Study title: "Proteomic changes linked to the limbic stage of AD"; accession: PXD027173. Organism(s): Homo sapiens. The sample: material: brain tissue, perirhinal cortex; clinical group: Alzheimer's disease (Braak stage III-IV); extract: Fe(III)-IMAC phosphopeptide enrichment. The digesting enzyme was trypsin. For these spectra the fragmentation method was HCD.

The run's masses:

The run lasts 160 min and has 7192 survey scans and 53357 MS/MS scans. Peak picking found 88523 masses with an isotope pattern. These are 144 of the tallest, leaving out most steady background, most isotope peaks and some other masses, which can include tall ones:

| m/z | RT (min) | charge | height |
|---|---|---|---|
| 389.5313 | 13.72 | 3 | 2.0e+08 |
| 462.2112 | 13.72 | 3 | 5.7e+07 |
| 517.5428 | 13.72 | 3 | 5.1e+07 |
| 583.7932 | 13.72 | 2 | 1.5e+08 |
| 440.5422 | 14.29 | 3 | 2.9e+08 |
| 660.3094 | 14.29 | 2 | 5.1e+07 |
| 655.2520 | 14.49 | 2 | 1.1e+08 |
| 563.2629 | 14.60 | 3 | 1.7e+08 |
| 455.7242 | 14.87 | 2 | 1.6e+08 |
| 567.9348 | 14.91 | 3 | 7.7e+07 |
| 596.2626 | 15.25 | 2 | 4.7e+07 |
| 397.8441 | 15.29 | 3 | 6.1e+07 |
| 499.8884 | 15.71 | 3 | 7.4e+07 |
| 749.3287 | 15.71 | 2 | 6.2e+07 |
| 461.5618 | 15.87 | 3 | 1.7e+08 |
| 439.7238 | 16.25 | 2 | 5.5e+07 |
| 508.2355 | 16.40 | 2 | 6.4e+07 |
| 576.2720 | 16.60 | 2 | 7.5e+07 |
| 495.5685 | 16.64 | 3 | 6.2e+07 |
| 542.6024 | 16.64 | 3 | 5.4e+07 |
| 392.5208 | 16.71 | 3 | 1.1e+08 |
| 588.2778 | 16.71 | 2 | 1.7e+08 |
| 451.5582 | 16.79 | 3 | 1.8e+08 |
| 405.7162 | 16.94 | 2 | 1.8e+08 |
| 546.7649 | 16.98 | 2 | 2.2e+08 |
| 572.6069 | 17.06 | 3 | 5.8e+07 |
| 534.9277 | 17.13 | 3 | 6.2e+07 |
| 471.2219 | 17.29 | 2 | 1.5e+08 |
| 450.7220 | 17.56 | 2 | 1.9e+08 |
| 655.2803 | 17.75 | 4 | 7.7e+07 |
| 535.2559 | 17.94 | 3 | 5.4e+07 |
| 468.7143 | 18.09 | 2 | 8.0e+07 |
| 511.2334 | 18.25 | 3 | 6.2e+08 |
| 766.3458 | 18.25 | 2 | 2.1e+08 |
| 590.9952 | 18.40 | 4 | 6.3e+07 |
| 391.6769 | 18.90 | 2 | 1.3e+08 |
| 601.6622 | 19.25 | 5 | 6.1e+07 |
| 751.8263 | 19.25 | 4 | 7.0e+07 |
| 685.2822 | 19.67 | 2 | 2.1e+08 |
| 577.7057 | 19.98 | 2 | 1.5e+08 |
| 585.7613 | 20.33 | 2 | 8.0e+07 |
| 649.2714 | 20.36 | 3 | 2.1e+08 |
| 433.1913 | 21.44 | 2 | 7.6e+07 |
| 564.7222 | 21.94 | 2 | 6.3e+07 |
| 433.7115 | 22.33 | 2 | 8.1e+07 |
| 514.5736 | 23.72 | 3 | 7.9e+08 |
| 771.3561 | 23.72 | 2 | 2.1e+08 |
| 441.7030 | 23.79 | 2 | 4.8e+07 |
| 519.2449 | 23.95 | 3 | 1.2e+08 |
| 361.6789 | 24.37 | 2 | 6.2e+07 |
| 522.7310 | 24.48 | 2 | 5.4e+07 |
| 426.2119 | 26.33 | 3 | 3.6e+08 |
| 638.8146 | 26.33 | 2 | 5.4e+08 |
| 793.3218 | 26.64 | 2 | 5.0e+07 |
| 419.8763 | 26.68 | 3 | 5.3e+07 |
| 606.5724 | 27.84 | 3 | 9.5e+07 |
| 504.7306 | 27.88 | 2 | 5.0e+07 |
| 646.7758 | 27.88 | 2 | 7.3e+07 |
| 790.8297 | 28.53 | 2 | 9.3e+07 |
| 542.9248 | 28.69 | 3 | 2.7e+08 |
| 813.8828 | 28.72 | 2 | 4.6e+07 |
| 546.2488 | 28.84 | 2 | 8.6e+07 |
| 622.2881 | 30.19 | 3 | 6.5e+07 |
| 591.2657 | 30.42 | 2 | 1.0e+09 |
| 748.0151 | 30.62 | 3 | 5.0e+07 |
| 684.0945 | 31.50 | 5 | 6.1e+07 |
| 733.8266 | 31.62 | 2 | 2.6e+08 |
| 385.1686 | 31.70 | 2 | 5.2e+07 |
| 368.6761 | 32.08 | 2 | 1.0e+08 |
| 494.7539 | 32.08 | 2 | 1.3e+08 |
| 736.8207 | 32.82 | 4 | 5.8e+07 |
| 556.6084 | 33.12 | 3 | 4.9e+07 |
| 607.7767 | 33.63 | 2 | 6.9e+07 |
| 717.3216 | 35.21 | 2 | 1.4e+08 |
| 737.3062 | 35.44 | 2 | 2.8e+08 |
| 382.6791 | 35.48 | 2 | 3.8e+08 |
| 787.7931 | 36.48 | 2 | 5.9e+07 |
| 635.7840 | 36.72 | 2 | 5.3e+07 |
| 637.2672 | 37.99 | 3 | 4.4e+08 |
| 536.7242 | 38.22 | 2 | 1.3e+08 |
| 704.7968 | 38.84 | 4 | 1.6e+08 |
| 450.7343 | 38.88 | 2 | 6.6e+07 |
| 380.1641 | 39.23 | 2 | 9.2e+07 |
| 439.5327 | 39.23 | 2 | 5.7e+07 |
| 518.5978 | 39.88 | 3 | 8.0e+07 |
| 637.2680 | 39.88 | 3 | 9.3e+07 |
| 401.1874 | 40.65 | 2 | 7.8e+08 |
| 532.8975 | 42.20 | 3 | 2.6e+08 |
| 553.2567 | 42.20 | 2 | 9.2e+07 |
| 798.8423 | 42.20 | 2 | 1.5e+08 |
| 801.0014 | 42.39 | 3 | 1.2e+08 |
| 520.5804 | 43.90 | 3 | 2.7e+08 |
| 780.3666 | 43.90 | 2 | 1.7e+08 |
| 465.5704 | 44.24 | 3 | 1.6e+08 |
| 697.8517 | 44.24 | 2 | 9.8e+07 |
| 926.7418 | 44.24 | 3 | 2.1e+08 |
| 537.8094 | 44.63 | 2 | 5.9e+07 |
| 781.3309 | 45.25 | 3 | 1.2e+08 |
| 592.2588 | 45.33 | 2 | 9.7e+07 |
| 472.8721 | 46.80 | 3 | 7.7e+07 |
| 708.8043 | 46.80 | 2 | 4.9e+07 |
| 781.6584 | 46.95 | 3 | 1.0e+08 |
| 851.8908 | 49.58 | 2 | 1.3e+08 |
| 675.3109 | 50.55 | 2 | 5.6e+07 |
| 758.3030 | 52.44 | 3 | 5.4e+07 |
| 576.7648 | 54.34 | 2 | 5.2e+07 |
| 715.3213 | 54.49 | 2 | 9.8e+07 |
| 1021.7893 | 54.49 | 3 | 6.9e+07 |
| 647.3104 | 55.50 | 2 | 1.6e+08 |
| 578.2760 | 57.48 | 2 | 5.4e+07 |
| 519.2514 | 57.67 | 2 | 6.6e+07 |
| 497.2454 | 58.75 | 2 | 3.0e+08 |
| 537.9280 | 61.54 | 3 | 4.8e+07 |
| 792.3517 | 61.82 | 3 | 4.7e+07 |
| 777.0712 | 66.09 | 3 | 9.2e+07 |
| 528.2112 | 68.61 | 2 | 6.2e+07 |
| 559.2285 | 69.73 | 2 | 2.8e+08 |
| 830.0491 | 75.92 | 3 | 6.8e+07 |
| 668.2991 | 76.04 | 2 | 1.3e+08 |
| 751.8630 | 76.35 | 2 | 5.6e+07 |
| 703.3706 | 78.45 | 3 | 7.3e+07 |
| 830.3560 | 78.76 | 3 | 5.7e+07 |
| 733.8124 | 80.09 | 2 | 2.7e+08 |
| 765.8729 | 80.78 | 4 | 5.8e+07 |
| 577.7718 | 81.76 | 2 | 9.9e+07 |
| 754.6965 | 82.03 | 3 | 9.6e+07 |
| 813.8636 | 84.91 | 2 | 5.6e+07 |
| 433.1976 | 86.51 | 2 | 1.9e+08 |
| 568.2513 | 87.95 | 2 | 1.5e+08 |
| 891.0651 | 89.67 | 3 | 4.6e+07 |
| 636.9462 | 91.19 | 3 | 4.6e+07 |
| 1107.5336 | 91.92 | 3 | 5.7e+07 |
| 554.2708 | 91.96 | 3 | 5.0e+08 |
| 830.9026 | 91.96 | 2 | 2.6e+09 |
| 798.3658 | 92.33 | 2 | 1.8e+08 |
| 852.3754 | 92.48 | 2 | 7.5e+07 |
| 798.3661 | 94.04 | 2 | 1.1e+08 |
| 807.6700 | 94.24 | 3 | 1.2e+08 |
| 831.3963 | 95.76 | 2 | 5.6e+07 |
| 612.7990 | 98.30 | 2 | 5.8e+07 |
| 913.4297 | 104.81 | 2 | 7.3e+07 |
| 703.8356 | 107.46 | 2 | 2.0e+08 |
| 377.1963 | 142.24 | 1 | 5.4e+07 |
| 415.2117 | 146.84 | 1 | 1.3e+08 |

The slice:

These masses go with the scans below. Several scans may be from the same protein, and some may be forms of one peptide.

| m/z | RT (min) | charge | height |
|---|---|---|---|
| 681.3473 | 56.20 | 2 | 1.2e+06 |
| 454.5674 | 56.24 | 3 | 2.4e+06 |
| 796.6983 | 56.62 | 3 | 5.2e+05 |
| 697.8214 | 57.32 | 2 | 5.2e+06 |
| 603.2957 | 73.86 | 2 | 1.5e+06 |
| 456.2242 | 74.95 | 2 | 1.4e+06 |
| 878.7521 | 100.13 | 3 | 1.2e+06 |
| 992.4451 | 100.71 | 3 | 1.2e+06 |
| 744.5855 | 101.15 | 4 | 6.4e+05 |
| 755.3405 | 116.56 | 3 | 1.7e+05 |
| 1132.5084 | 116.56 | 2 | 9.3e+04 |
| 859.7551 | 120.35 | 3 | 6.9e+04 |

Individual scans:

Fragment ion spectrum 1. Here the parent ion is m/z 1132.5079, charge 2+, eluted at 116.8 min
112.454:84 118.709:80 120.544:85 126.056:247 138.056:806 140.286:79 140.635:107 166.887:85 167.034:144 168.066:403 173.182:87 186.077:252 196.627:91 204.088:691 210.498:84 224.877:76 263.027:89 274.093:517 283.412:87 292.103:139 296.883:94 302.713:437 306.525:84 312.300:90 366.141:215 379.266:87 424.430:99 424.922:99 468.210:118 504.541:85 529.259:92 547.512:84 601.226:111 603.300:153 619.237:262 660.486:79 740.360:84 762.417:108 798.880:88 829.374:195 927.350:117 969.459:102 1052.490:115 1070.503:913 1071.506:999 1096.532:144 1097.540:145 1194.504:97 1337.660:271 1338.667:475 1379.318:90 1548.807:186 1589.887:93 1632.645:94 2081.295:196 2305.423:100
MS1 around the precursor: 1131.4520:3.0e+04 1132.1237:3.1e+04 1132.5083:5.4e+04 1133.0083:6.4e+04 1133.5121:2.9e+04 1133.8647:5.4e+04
Explained peaks: 1071.506 [y(10) iso1] | 1070.503 [y(10)] | 1337.660 [y(13)] | 619.237 [b(6)-H3PO4] | 829.374 [b(8)-H3PO4] | 603.300 [y(5)] | 1097.540 [b(11)-H3PO4 iso1] | 1096.532 [b(11)-H3PO4] | 468.210 [PPGTD internal] | 927.350 [b(8)] | 1052.490 [y(10)-H2O] | 1194.504 [b(11)]
Proposed sequence: ES(+79.97)GTDFPIPAVPPGTDPETEK 30%; else ESGT(+79.97)DFPIPAVPPGTDPETEK 25%
The doubt is over which residue is modified.

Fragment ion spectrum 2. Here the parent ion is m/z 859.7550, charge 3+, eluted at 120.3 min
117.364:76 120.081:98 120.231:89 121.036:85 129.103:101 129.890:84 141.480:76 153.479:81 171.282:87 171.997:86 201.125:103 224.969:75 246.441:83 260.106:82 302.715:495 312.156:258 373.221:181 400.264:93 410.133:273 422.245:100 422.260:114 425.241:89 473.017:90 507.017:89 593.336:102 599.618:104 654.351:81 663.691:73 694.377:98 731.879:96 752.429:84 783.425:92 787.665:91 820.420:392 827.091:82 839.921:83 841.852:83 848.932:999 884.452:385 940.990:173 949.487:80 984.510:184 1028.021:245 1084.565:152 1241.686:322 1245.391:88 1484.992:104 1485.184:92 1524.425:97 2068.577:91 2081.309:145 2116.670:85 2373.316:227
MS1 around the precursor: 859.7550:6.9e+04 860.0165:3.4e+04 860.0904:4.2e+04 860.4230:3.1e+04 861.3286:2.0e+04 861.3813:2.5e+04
Explained peaks: 848.932 [y(17)(2+)] | 820.420 [y(16)(2+)] | 884.452 [y(18)(2+)] | 1241.686 [y(12)] | 410.133 [b(3)] | 312.156 [b(3)-H3PO4] | 1028.021 [y(21)(2+)] | 984.510 [y(20)(2+)] | 373.221 [y(3)] | 940.990 [y(19)(2+)] | 1084.565 [y(22)(2+)] | 201.125 [LS internal] | 783.425 [b(8)-H3PO4] | 425.241 [b(4)-H3PO4] | 839.921 [y(17)-H2O(2+)] | 827.091 [parent-H3PO4(3+)]
Proposed sequence: S(+79.97)LELSSLAGPGEDPLSADSLGKPTR 90%

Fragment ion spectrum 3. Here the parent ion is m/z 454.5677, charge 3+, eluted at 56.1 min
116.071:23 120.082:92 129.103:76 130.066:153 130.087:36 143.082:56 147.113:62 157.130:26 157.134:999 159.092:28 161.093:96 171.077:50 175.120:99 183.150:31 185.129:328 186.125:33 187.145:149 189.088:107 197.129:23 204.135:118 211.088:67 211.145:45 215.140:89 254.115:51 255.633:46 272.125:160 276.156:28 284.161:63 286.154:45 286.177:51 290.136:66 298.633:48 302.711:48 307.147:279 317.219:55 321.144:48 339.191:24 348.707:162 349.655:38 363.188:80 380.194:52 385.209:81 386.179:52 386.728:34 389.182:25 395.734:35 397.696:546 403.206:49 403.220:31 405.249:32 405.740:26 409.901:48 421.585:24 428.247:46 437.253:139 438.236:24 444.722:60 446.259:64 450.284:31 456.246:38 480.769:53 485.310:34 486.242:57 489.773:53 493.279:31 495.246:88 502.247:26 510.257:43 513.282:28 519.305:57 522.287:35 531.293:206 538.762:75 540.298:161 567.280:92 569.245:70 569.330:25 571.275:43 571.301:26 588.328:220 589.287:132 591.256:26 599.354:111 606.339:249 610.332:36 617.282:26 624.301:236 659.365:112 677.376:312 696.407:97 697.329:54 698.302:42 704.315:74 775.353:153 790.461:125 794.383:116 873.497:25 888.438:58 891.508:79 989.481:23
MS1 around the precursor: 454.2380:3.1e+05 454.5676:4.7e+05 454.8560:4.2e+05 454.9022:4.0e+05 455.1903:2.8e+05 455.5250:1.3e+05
Explained peaks: 157.134 [a(2)] | 185.129 [b(2)] | 677.376 [y(6)-H3PO4] | 606.339 [y(5)-H3PO4] | 540.298 [y(10)-H3PO4(2+)] | 272.125 [TST-H2O internal] | 775.353 [y(6)] | 589.287 [y(10)(2+)] | 790.461 [y(7)-H3PO4] | 175.120 [y(1)] | 120.082 [F immonium] | 495.246 [y(8)(2+)] | 891.508 [y(8)-H3PO4] | 538.762 [y(9)(2+)] | 704.315 [y(5)] | 290.136 [TST internal] | 446.259 [y(8)-H3PO4(2+)] | 444.722 [y(7)(2+)] | 888.438 [y(7)] | 519.305 [y(4)-H3PO4] | 486.242 [y(8)-H2O(2+)] | 489.773 [y(9)-H3PO4(2+)] | 286.177 [b(3)] | 456.246 [b(5)-H2O] | 395.734 [y(7)-H3PO4(2+)] | 450.284 [y(3)] | 403.220 [ITST internal] | 617.282 [y(4)] | 569.330 [b(6)-H2O] | 339.191 [y(6)-H3PO4(2+)] | 989.481 [y(8)]
Proposed sequence: AITSTLASS(+79.97)FKR 98%

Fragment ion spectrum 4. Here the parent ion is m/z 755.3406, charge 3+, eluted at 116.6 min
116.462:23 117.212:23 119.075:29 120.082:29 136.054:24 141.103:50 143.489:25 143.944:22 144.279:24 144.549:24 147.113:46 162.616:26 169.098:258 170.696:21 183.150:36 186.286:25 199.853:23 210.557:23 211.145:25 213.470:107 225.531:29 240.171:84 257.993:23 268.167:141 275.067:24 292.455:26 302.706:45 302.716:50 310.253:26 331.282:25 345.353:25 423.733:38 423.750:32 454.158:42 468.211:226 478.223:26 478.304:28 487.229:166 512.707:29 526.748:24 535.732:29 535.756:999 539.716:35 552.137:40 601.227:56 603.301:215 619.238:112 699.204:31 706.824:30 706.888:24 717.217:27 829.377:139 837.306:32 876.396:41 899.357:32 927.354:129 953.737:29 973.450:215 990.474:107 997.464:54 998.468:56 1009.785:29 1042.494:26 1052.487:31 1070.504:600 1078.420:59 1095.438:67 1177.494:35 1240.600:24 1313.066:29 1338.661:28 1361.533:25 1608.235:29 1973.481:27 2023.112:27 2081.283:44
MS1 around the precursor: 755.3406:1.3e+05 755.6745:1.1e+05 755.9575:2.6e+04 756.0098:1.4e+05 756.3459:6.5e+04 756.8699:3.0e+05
Explained peaks: 535.756 [y(10)(2+)] | 1070.504 [y(10)] | 169.098 [PA internal] | 468.211 [PPGTD internal] | 973.450 [y(9)] | 603.301 [y(5)] | 487.229 [y(9)(2+)] | 268.167 [PAV internal] | 829.377 [b(8)-H3PO4] | 927.354 [b(8)] | 619.238 [b(6)-H3PO4] | 1095.438 [b(10)] | 998.468 [b(10)-H3PO4 iso1] | 997.464 [b(10)-H3PO4] | 141.103 [PA-CO internal] | 147.113 [y(1)] | 876.396 [y(8)] | 552.137 [b(5)-H2O] | 183.150 [PI-CO internal] | 899.357 [a(8)] | 1052.487 [y(10)-H2O] | 699.204 [b(6)-H2O] | 120.082 [F immonium] | 478.304 [PIPAV internal] | 717.217 [b(6)] | 478.223 [y(9)-H2O(2+)] | 211.145 [PI internal] | 1240.600 [y(12)] | 526.748 [y(10)-H2O(2+)]
Proposed sequence: ES(+79.97)GTDFPIPAVPPGTDPETEK 65%; else ESGT(+79.97)DFPIPAVPPGTDPETEK 25%
The doubt is over which residue is modified.

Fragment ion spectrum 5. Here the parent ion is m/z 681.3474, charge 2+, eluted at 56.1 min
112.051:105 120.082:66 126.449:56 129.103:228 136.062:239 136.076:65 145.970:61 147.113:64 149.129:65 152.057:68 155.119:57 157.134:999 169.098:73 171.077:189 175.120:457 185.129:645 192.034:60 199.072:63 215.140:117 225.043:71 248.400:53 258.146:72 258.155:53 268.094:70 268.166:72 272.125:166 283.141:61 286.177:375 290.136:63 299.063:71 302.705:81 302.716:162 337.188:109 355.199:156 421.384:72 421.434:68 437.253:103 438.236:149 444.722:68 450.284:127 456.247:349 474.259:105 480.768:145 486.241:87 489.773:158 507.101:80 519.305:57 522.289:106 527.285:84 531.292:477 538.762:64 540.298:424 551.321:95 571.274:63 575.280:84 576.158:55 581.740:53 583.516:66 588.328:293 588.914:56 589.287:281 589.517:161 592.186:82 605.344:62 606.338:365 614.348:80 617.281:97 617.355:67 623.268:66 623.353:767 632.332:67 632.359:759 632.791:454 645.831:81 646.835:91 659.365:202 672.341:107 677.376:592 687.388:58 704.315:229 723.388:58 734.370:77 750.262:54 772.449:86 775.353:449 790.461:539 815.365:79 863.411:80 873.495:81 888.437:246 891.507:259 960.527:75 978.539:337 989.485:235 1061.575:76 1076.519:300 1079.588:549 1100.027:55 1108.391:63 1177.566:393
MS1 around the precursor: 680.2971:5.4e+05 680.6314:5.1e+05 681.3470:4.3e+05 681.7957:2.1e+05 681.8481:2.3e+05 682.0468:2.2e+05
The same neutral mass as scan 3, in a different charge state and at about the same time. The peaks in common include that scan's y(4), y(5), y(6), y(7), y(7)(2+), y(8), y(9)(2+) and y(10)(2+).
Explained peaks: 157.134 [a(2)] | 632.359 [parent-H3PO4(2+)] | 185.129 [b(2)] | 677.376 [y(6)-H3PO4] | 1079.588 [y(10)-H3PO4] | 790.461 [y(7)-H3PO4] | 175.120 [y(1)] | 775.353 [y(6)] | 540.298 [y(10)-H3PO4(2+)] | 1177.566 [y(10)] | 286.177 [b(3)] | 606.338 [y(5)-H3PO4] | 456.247 [b(5)-H2O] | 978.539 [y(9)-H3PO4] | 1076.519 [y(9)] | 589.287 [y(10)(2+)] | 891.507 [y(8)-H3PO4] | 888.437 [y(7)] | 989.485 [y(8)] | 704.315 [y(5)] | 272.125 [TST-H2O internal] | 489.773 [y(9)-H3PO4(2+)] | 355.199 [b(4)-H2O] | 450.284 [y(3)] | 215.140 [IT internal] | 672.341 [parent-H2O(2+)] | 474.259 [b(5)] | 617.281 [y(4)] | 486.241 [y(8)-H2O(2+)] | 645.831 [y(11)(2+)] | 268.166 [b(3)-H2O] | 444.722 [y(7)(2+)] | 120.082 [F immonium] | 538.762 [y(9)(2+)] | 290.136 [TST internal] | 519.305 [y(4)-H3PO4]
Proposed sequence: AITSTLASS(+79.97)FKR 98%

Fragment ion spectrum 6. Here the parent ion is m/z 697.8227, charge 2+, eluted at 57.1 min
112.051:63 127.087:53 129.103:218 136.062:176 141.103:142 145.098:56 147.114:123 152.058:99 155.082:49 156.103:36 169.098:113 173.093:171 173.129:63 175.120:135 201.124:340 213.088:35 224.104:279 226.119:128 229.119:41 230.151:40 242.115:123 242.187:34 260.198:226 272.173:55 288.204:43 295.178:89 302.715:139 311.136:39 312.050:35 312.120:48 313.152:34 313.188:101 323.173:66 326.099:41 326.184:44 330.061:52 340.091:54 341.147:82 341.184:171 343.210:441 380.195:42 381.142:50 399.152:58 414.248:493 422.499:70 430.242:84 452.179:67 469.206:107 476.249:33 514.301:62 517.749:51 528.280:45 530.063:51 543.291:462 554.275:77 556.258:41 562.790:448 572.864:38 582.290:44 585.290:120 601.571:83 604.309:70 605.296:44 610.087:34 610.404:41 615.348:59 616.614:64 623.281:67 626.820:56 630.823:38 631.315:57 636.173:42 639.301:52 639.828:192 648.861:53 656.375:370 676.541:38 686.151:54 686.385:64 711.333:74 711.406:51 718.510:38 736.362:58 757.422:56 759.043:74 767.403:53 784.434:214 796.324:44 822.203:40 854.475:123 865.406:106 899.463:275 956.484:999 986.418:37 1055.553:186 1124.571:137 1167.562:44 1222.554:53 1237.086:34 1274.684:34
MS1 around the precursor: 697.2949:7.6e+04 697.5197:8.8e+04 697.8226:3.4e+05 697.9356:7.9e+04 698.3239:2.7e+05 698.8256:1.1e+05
Explained peaks: 956.484 [y(9)] | 414.248 [y(4)] | 543.291 [y(5)] | 562.790 [y(11)-H3PO4(2+)] | 343.210 [y(3)] | 656.375 [y(6)] | 899.463 [y(8)] | 784.434 [y(7)] | 1055.553 [y(10)] | 173.093 [b(2)] | 341.184 [b(4)-H3PO4] | 141.103 [AP-CO internal] | 1124.571 [y(11)-H3PO4] | 175.120 [y(1)] | 242.115 [b(3)-H3PO4] | 169.098 [AP internal] | 145.098 [a(2)] | 340.091 [b(3)] | 1222.554 [y(11)] | 767.403 [y(7)-NH3] | 155.082 [b(2)-H2O] | 528.280 [y(10)(2+)] | 326.184 [y(3)-NH3]
Proposed sequence: ATS(+79.97)VGDQLEAPAR 99%

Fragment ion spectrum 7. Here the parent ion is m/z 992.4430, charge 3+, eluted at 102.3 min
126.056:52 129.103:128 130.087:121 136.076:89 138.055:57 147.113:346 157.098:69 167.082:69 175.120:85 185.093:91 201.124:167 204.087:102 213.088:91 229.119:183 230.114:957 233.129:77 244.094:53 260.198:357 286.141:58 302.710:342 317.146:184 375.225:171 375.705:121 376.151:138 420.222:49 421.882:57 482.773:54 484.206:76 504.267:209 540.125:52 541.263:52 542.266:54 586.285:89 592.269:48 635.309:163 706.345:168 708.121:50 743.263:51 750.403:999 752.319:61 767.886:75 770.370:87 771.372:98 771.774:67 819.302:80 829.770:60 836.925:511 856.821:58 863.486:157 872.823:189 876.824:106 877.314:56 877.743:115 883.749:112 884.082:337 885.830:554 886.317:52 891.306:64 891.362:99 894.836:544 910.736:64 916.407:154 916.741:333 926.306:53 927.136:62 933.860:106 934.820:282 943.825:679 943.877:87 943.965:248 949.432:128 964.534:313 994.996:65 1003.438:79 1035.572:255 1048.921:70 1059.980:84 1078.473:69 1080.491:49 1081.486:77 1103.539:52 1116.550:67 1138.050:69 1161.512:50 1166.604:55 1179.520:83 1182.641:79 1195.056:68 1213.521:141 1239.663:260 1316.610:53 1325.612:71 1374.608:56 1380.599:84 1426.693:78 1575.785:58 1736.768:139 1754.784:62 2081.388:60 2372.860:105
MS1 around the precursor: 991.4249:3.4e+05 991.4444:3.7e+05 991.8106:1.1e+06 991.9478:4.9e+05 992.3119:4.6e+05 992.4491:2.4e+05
Explained peaks: 750.403 [y(6)] | 916.741 [y(23)(3+) iso1] | 964.534 [y(8)] | 1239.663 [y(11)] | 1035.572 [y(9)] | 229.119 [b(2)] | 201.124 [a(2)] | 863.486 [y(7)] | 916.407 [y(23)(3+)] | 376.151 [DPY internal] | 375.705 [y(6)(2+)] | 136.076 [Y immonium] | 175.120 [y(1)] | 819.302 [b(13)(2+)] | 1182.641 [y(10)] | 1195.056 [y(21)-H3PO4(2+)] | 994.996 [y(17)(2+)] | 482.773 [y(8)(2+)]
Proposed sequence: LDPYDS(+79.97)SEDDKEYVGFATLPNQVHR 40%; else LDPYDSS(+79.97)EDDKEYVGFATLPNQVHR 35%; else LDPY(+79.97)DSSEDDKEYVGFATLPNQVHR 10%
The doubt is over which residue is modified.

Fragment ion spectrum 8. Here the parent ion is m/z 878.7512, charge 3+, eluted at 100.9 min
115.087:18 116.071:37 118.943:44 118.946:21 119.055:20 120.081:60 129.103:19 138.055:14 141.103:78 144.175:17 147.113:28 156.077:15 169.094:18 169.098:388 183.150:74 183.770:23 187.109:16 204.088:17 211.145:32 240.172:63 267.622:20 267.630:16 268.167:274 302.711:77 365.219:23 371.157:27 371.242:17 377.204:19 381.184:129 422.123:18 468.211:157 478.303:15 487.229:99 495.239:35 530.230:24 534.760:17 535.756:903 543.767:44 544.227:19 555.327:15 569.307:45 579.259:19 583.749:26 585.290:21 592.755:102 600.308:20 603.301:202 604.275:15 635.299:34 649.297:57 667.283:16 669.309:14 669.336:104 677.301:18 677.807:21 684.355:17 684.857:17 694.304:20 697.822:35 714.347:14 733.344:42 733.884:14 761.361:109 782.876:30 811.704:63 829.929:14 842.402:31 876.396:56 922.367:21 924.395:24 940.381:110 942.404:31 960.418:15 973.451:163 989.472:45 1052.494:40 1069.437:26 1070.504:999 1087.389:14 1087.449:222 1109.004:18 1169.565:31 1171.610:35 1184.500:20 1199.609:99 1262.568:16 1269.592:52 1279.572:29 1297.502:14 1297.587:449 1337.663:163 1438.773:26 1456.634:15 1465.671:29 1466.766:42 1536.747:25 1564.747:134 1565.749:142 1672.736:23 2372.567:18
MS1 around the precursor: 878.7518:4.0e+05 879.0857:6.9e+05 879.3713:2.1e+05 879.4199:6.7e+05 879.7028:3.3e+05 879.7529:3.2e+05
Explained peaks: 1070.504 [y(10)] | 535.756 [y(10)(2+)] | 1297.587 [b(11)] | 169.098 [PA internal] | 268.167 [PAV internal] | 1087.449 [b(9)] | 603.301 [y(5)] | 1337.663 [y(13)] | 973.451 [y(9)] | 468.211 [PPGTD internal] | 1565.749 [b(14) iso1] | 1564.747 [b(14)] | 940.381 [b(8)] | 669.336 [y(13)(2+)] | 592.755 [b(10)(2+)] | 1199.609 [b(11)-H3PO4] | 487.229 [y(9)(2+)] | 141.103 [PA-CO internal] | 183.150 [PI-CO internal] | 120.081 [F immonium] | 649.297 [b(11)(2+)] | 876.396 [y(8)] | 1269.592 [a(11)] | 989.472 [b(9)-H3PO4] | 569.307 [b(5)-H3PO4] | 543.767 [b(10)-H3PO4(2+)] | 733.344 [b(13)(2+)] | 1466.766 [b(14)-H3PO4] | 1052.494 [y(10)-H2O] | 495.239 [b(9)-H3PO4(2+)] | 697.822 [b(12)(2+)] | 211.145 [PI internal] | 1169.565 [y(11)] | 842.402 [b(8)-H3PO4] | 782.876 [b(14)(2+)] | 1279.572 [b(11)-H2O] | 1465.671 [b(13)] | 147.113 [y(1)] | 371.157 [PGTD internal] | 583.749 [b(10)-H2O(2+)] | 1069.437 [b(9)-H2O] | 1536.747 [a(14)] | 365.219 [PAVP internal] | 585.290 [y(11)(2+)] | 922.367 [b(8)-H2O] | 1184.500 [b(10)] | 600.308 [b(11)-H3PO4(2+)] | 544.227 [b(9)(2+)] | 377.204 [y(3)] | 129.103 [y(1)-H2O] | 684.857 [b(13)-H3PO4(2+) iso1] | 684.355 [b(13)-H3PO4(2+)] | 371.242 [b(3)] | 667.283 [b(5)] | 478.303 [PIPAV internal] | 733.884 [b(14)-H3PO4(2+)]
Proposed sequence: LTRES(+79.97)GTDFPIPAVPPGTDPETEK 90%; else LT(+79.97)RESGTDFPIPAVPPGTDPETEK 5%
The doubt is over which residue is modified.

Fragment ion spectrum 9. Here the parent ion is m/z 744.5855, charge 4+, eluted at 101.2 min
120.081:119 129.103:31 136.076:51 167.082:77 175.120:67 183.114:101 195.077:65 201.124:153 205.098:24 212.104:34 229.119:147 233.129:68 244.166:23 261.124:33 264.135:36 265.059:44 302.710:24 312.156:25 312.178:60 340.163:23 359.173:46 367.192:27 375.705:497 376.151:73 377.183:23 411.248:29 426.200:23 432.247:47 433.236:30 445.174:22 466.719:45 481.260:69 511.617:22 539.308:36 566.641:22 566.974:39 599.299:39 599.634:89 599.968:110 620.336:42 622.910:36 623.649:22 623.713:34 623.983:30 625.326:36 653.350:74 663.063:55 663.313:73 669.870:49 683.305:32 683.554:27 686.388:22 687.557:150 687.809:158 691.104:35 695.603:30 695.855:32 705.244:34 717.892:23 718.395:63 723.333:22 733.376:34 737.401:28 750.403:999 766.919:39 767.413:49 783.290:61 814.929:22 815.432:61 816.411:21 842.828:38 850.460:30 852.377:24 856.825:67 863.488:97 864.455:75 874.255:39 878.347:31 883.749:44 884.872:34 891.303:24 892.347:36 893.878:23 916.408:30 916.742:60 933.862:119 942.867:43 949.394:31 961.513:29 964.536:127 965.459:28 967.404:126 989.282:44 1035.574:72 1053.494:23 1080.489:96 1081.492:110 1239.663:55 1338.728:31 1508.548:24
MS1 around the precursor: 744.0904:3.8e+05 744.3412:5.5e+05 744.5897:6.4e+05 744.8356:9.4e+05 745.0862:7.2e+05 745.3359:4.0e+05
Explained peaks: 750.403 [y(6)] | 375.705 [y(6)(2+)] | 687.809 [y(23)(4+) iso1] | 201.124 [a(2)] | 687.557 [y(23)(4+)] | 229.119 [b(2)] | 964.536 [y(8)] | 120.081 [F immonium] | 863.488 [y(7)] | 653.350 [y(5)] | 376.151 [DPY internal] | 1035.574 [y(9)] | 233.129 [PY-CO internal] | 175.120 [y(1)] | 312.178 [y(2)] | 916.742 [y(23)(3+) iso1] | 1239.663 [y(11)] | 136.076 [Y immonium] | 669.870 [y(12)(2+)] | 432.247 [y(7)(2+)] | 620.336 [y(11)(2+)] | 539.308 [y(4)] | 625.326 [y(16)(3+)] | 212.104 [PN internal] | 733.376 [y(6)-NH3] | 261.124 [PY internal] | 1338.728 [y(12)] | 916.408 [y(23)(3+)] | 411.248 [y(3)] | 367.192 [y(6)-NH3(2+)] | 205.098 [GF internal] | 340.163 [PNQ internal] | 377.183 [GFAT internal]
Proposed sequence: LDPYDS(+79.97)SEDDKEYVGFATLPNQVHR 40%; else LDPYDSS(+79.97)EDDKEYVGFATLPNQVHR 35%; else LDPY(+79.97)DSSEDDKEYVGFATLPNQVHR 15%; else LDPYDSSEDDKEY(+79.97)VGFATLPNQVHR 5%
The doubt is over which residue is modified.

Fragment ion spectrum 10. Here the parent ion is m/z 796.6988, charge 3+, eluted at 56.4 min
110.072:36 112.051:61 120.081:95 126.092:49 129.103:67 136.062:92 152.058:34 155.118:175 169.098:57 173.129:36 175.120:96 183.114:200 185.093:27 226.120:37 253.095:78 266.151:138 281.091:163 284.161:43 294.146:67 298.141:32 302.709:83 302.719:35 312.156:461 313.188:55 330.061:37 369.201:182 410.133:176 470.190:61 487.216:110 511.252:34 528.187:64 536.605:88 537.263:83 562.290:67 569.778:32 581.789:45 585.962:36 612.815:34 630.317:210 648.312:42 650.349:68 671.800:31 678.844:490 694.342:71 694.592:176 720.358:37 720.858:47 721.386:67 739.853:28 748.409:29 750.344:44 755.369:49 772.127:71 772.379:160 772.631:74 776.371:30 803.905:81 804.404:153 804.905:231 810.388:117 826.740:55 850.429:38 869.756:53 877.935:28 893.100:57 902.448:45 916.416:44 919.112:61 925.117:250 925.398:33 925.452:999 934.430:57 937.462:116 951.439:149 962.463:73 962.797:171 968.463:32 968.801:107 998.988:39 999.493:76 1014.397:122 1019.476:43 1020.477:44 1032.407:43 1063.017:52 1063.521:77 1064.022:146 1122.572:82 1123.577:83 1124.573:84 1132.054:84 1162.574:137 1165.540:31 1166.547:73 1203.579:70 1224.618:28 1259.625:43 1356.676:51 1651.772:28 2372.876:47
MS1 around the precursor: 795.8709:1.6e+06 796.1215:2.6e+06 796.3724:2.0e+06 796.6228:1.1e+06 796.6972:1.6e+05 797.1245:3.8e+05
Explained peaks: 678.844 [y(13)(2+)] | 630.317 [y(12)(2+)] | 951.439 [y(18)(2+)] | 1162.574 [y(11)] | 1014.397 [b(9)-H2O] | 937.462 [y(9)] | 487.216 [b(4)] | 175.120 [y(1)] | 537.263 [y(5)] | 650.349 [y(6)] | 721.386 [y(7)] | 470.190 [b(4)-NH3] | 934.430 [b(9)-H3PO4] | 1356.676 [y(13)] | 581.789 [y(11)(2+)] | 902.448 [y(18)-H3PO4(2+)] | 750.344 [b(7)-H3PO4] | 1259.625 [y(12)] | 1032.407 [b(9)] | 850.429 [y(8)] | 226.120 [b(2)-H2O]
Proposed sequence: DKDQPPS(+79.97)PSPPPQSEALSSTSR 95%

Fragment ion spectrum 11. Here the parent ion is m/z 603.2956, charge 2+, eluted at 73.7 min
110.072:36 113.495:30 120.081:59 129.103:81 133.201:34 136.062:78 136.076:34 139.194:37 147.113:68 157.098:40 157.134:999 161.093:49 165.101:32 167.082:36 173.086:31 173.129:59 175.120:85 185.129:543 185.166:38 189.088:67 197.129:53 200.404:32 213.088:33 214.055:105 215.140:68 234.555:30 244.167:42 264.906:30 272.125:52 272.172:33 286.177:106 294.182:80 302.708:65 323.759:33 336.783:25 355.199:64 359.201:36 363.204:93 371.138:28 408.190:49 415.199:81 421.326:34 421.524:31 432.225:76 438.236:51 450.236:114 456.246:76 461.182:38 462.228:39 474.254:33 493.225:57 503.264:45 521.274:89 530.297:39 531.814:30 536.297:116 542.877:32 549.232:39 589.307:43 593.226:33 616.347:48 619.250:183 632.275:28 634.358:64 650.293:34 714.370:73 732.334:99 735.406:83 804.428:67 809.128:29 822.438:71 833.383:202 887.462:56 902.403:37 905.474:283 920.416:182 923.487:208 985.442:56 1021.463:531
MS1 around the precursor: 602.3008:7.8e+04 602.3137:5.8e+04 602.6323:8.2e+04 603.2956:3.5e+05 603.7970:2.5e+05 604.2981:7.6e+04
Relative to scan 5, the neutral mass is about 156.10 Da lighter. Shared peaks include that scan's b(2), b(3) and b(5). Moved by the same mass: scan 5's y(3) to 294.182 (y(2) here), y(4) to 461.182 (y(3) here), y(6) to 619.250 (y(5) here), y(7) to 732.334 (y(6) here), y(8) to 833.383 (y(7) here).
Explained peaks: 157.134 [a(2)] | 185.129 [b(2)] | 1021.463 [y(9)] | 923.487 [y(9)-H3PO4] | 833.383 [y(7)] | 619.250 [y(5)] | 920.416 [y(8)] | 450.236 [y(4)-H3PO4] | 286.177 [b(3)] | 732.334 [y(6)] | 363.204 [y(3)-H3PO4] | 521.274 [y(5)-H3PO4] | 735.406 [y(7)-H3PO4] | 129.103 [y(1)-H2O] | 294.182 [y(2)] | 456.246 [b(5)-H2O] | 822.438 [y(8)-H3PO4] | 147.113 [y(1)] | 215.140 [IT internal] | 189.088 [TS internal] | 634.358 [y(6)-H3PO4] | 355.199 [b(4)-H2O] | 120.081 [F immonium] | 197.129 [IT-H2O internal] | 408.190 [y(7)-H2O(2+)] | 161.093 [TS-CO internal] | 461.182 [y(3)] | 902.403 [y(8)-H2O] | 474.254 [b(5)]
Proposed sequence: AITSTLASS(+79.97)FK 98%

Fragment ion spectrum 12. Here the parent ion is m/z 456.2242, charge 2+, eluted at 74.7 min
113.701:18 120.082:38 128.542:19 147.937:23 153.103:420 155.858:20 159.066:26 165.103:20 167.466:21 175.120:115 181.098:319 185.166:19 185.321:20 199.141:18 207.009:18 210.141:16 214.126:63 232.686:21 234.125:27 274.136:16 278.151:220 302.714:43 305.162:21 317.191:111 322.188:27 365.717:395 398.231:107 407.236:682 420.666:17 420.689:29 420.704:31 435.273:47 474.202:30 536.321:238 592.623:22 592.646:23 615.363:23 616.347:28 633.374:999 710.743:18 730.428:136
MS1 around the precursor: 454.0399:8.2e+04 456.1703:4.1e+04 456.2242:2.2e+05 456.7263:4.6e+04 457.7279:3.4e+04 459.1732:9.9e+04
Explained peaks: 633.374 [y(5)] | 407.236 [parent-H3PO4(2+)] | 365.717 [y(6)(2+)] | 181.098 [b(2)-H3PO4] | 536.321 [y(4)] | 278.151 [b(3)-H3PO4] | 730.428 [y(6)] | 175.120 [y(1)] | 317.191 [y(5)(2+)] | 435.273 [y(3)] | 120.082 [F immonium] | 616.347 [y(5)-NH3] | 322.188 [y(2)] | 615.363 [y(5)-H2O] | 305.162 [y(2)-NH3]
Proposed sequence: T(+79.97)PPTLFR 99%

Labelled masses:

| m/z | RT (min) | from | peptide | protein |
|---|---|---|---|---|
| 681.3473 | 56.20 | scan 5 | AITSTLASS(+79.97)FKR | GRIN1 |
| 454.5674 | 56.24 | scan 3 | AITSTLASS(+79.97)FKR | GRIN1 |
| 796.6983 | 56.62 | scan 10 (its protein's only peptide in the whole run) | DKDQPPS(+79.97)PSPPPQSEALSSTSR | MON1B (rests on one peptide) |
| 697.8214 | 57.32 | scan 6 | ATS(+79.97)VGDQLEAPAR | ATP8A2 |
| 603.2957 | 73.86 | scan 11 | AITSTLASS(+79.97)FK | GRIN1 |
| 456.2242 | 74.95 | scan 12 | T(+79.97)PPTLFR | ATP8A2 |
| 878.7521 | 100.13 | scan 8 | LTRES(+79.97)GTDFPIPAVPPGTDPETEK (site uncertain) | SEPTIN4 |
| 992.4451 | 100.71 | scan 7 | LDPYDS(+79.97)SEDDKEYVGFATLPNQVHR (site uncertain) | SEPTIN4 |
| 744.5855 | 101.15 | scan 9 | LDPYDS(+79.97)SEDDKEYVGFATLPNQVHR (site uncertain) | SEPTIN4 |
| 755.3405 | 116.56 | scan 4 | ES(+79.97)GTDFPIPAVPPGTDPETEK (site uncertain) | SEPTIN4 |
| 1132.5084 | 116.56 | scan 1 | ES(+79.97)GTDFPIPAVPPGTDPETEK (only a guess) | SEPTIN4, if the peptide is right |
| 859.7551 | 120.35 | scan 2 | S(+79.97)LELSSLAGPGEDPLSADSLGKPTR | MTMR3 |

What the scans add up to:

- Scans 3, 5 and 11: 2 peptides of Glutamate receptor ionotropic, NMDA 1 (GRIN1, Q05586). These scans cover residues 882-893 of its 938 residues.
- Scans 4, 7, 8 and 9: 3 peptides of Septin-4 (SEPTIN4, O43236). These scans cover residues 112-136 and 428-451 of its 478 residues. Scan 1 may belong here too.
- Scans 6 and 12: 2 peptides of Phospholipid-transporting ATPase IB (ATP8A2, Q9NTI2). These scans cover residues 44-56 and 1141-1147 of its 1188 residues.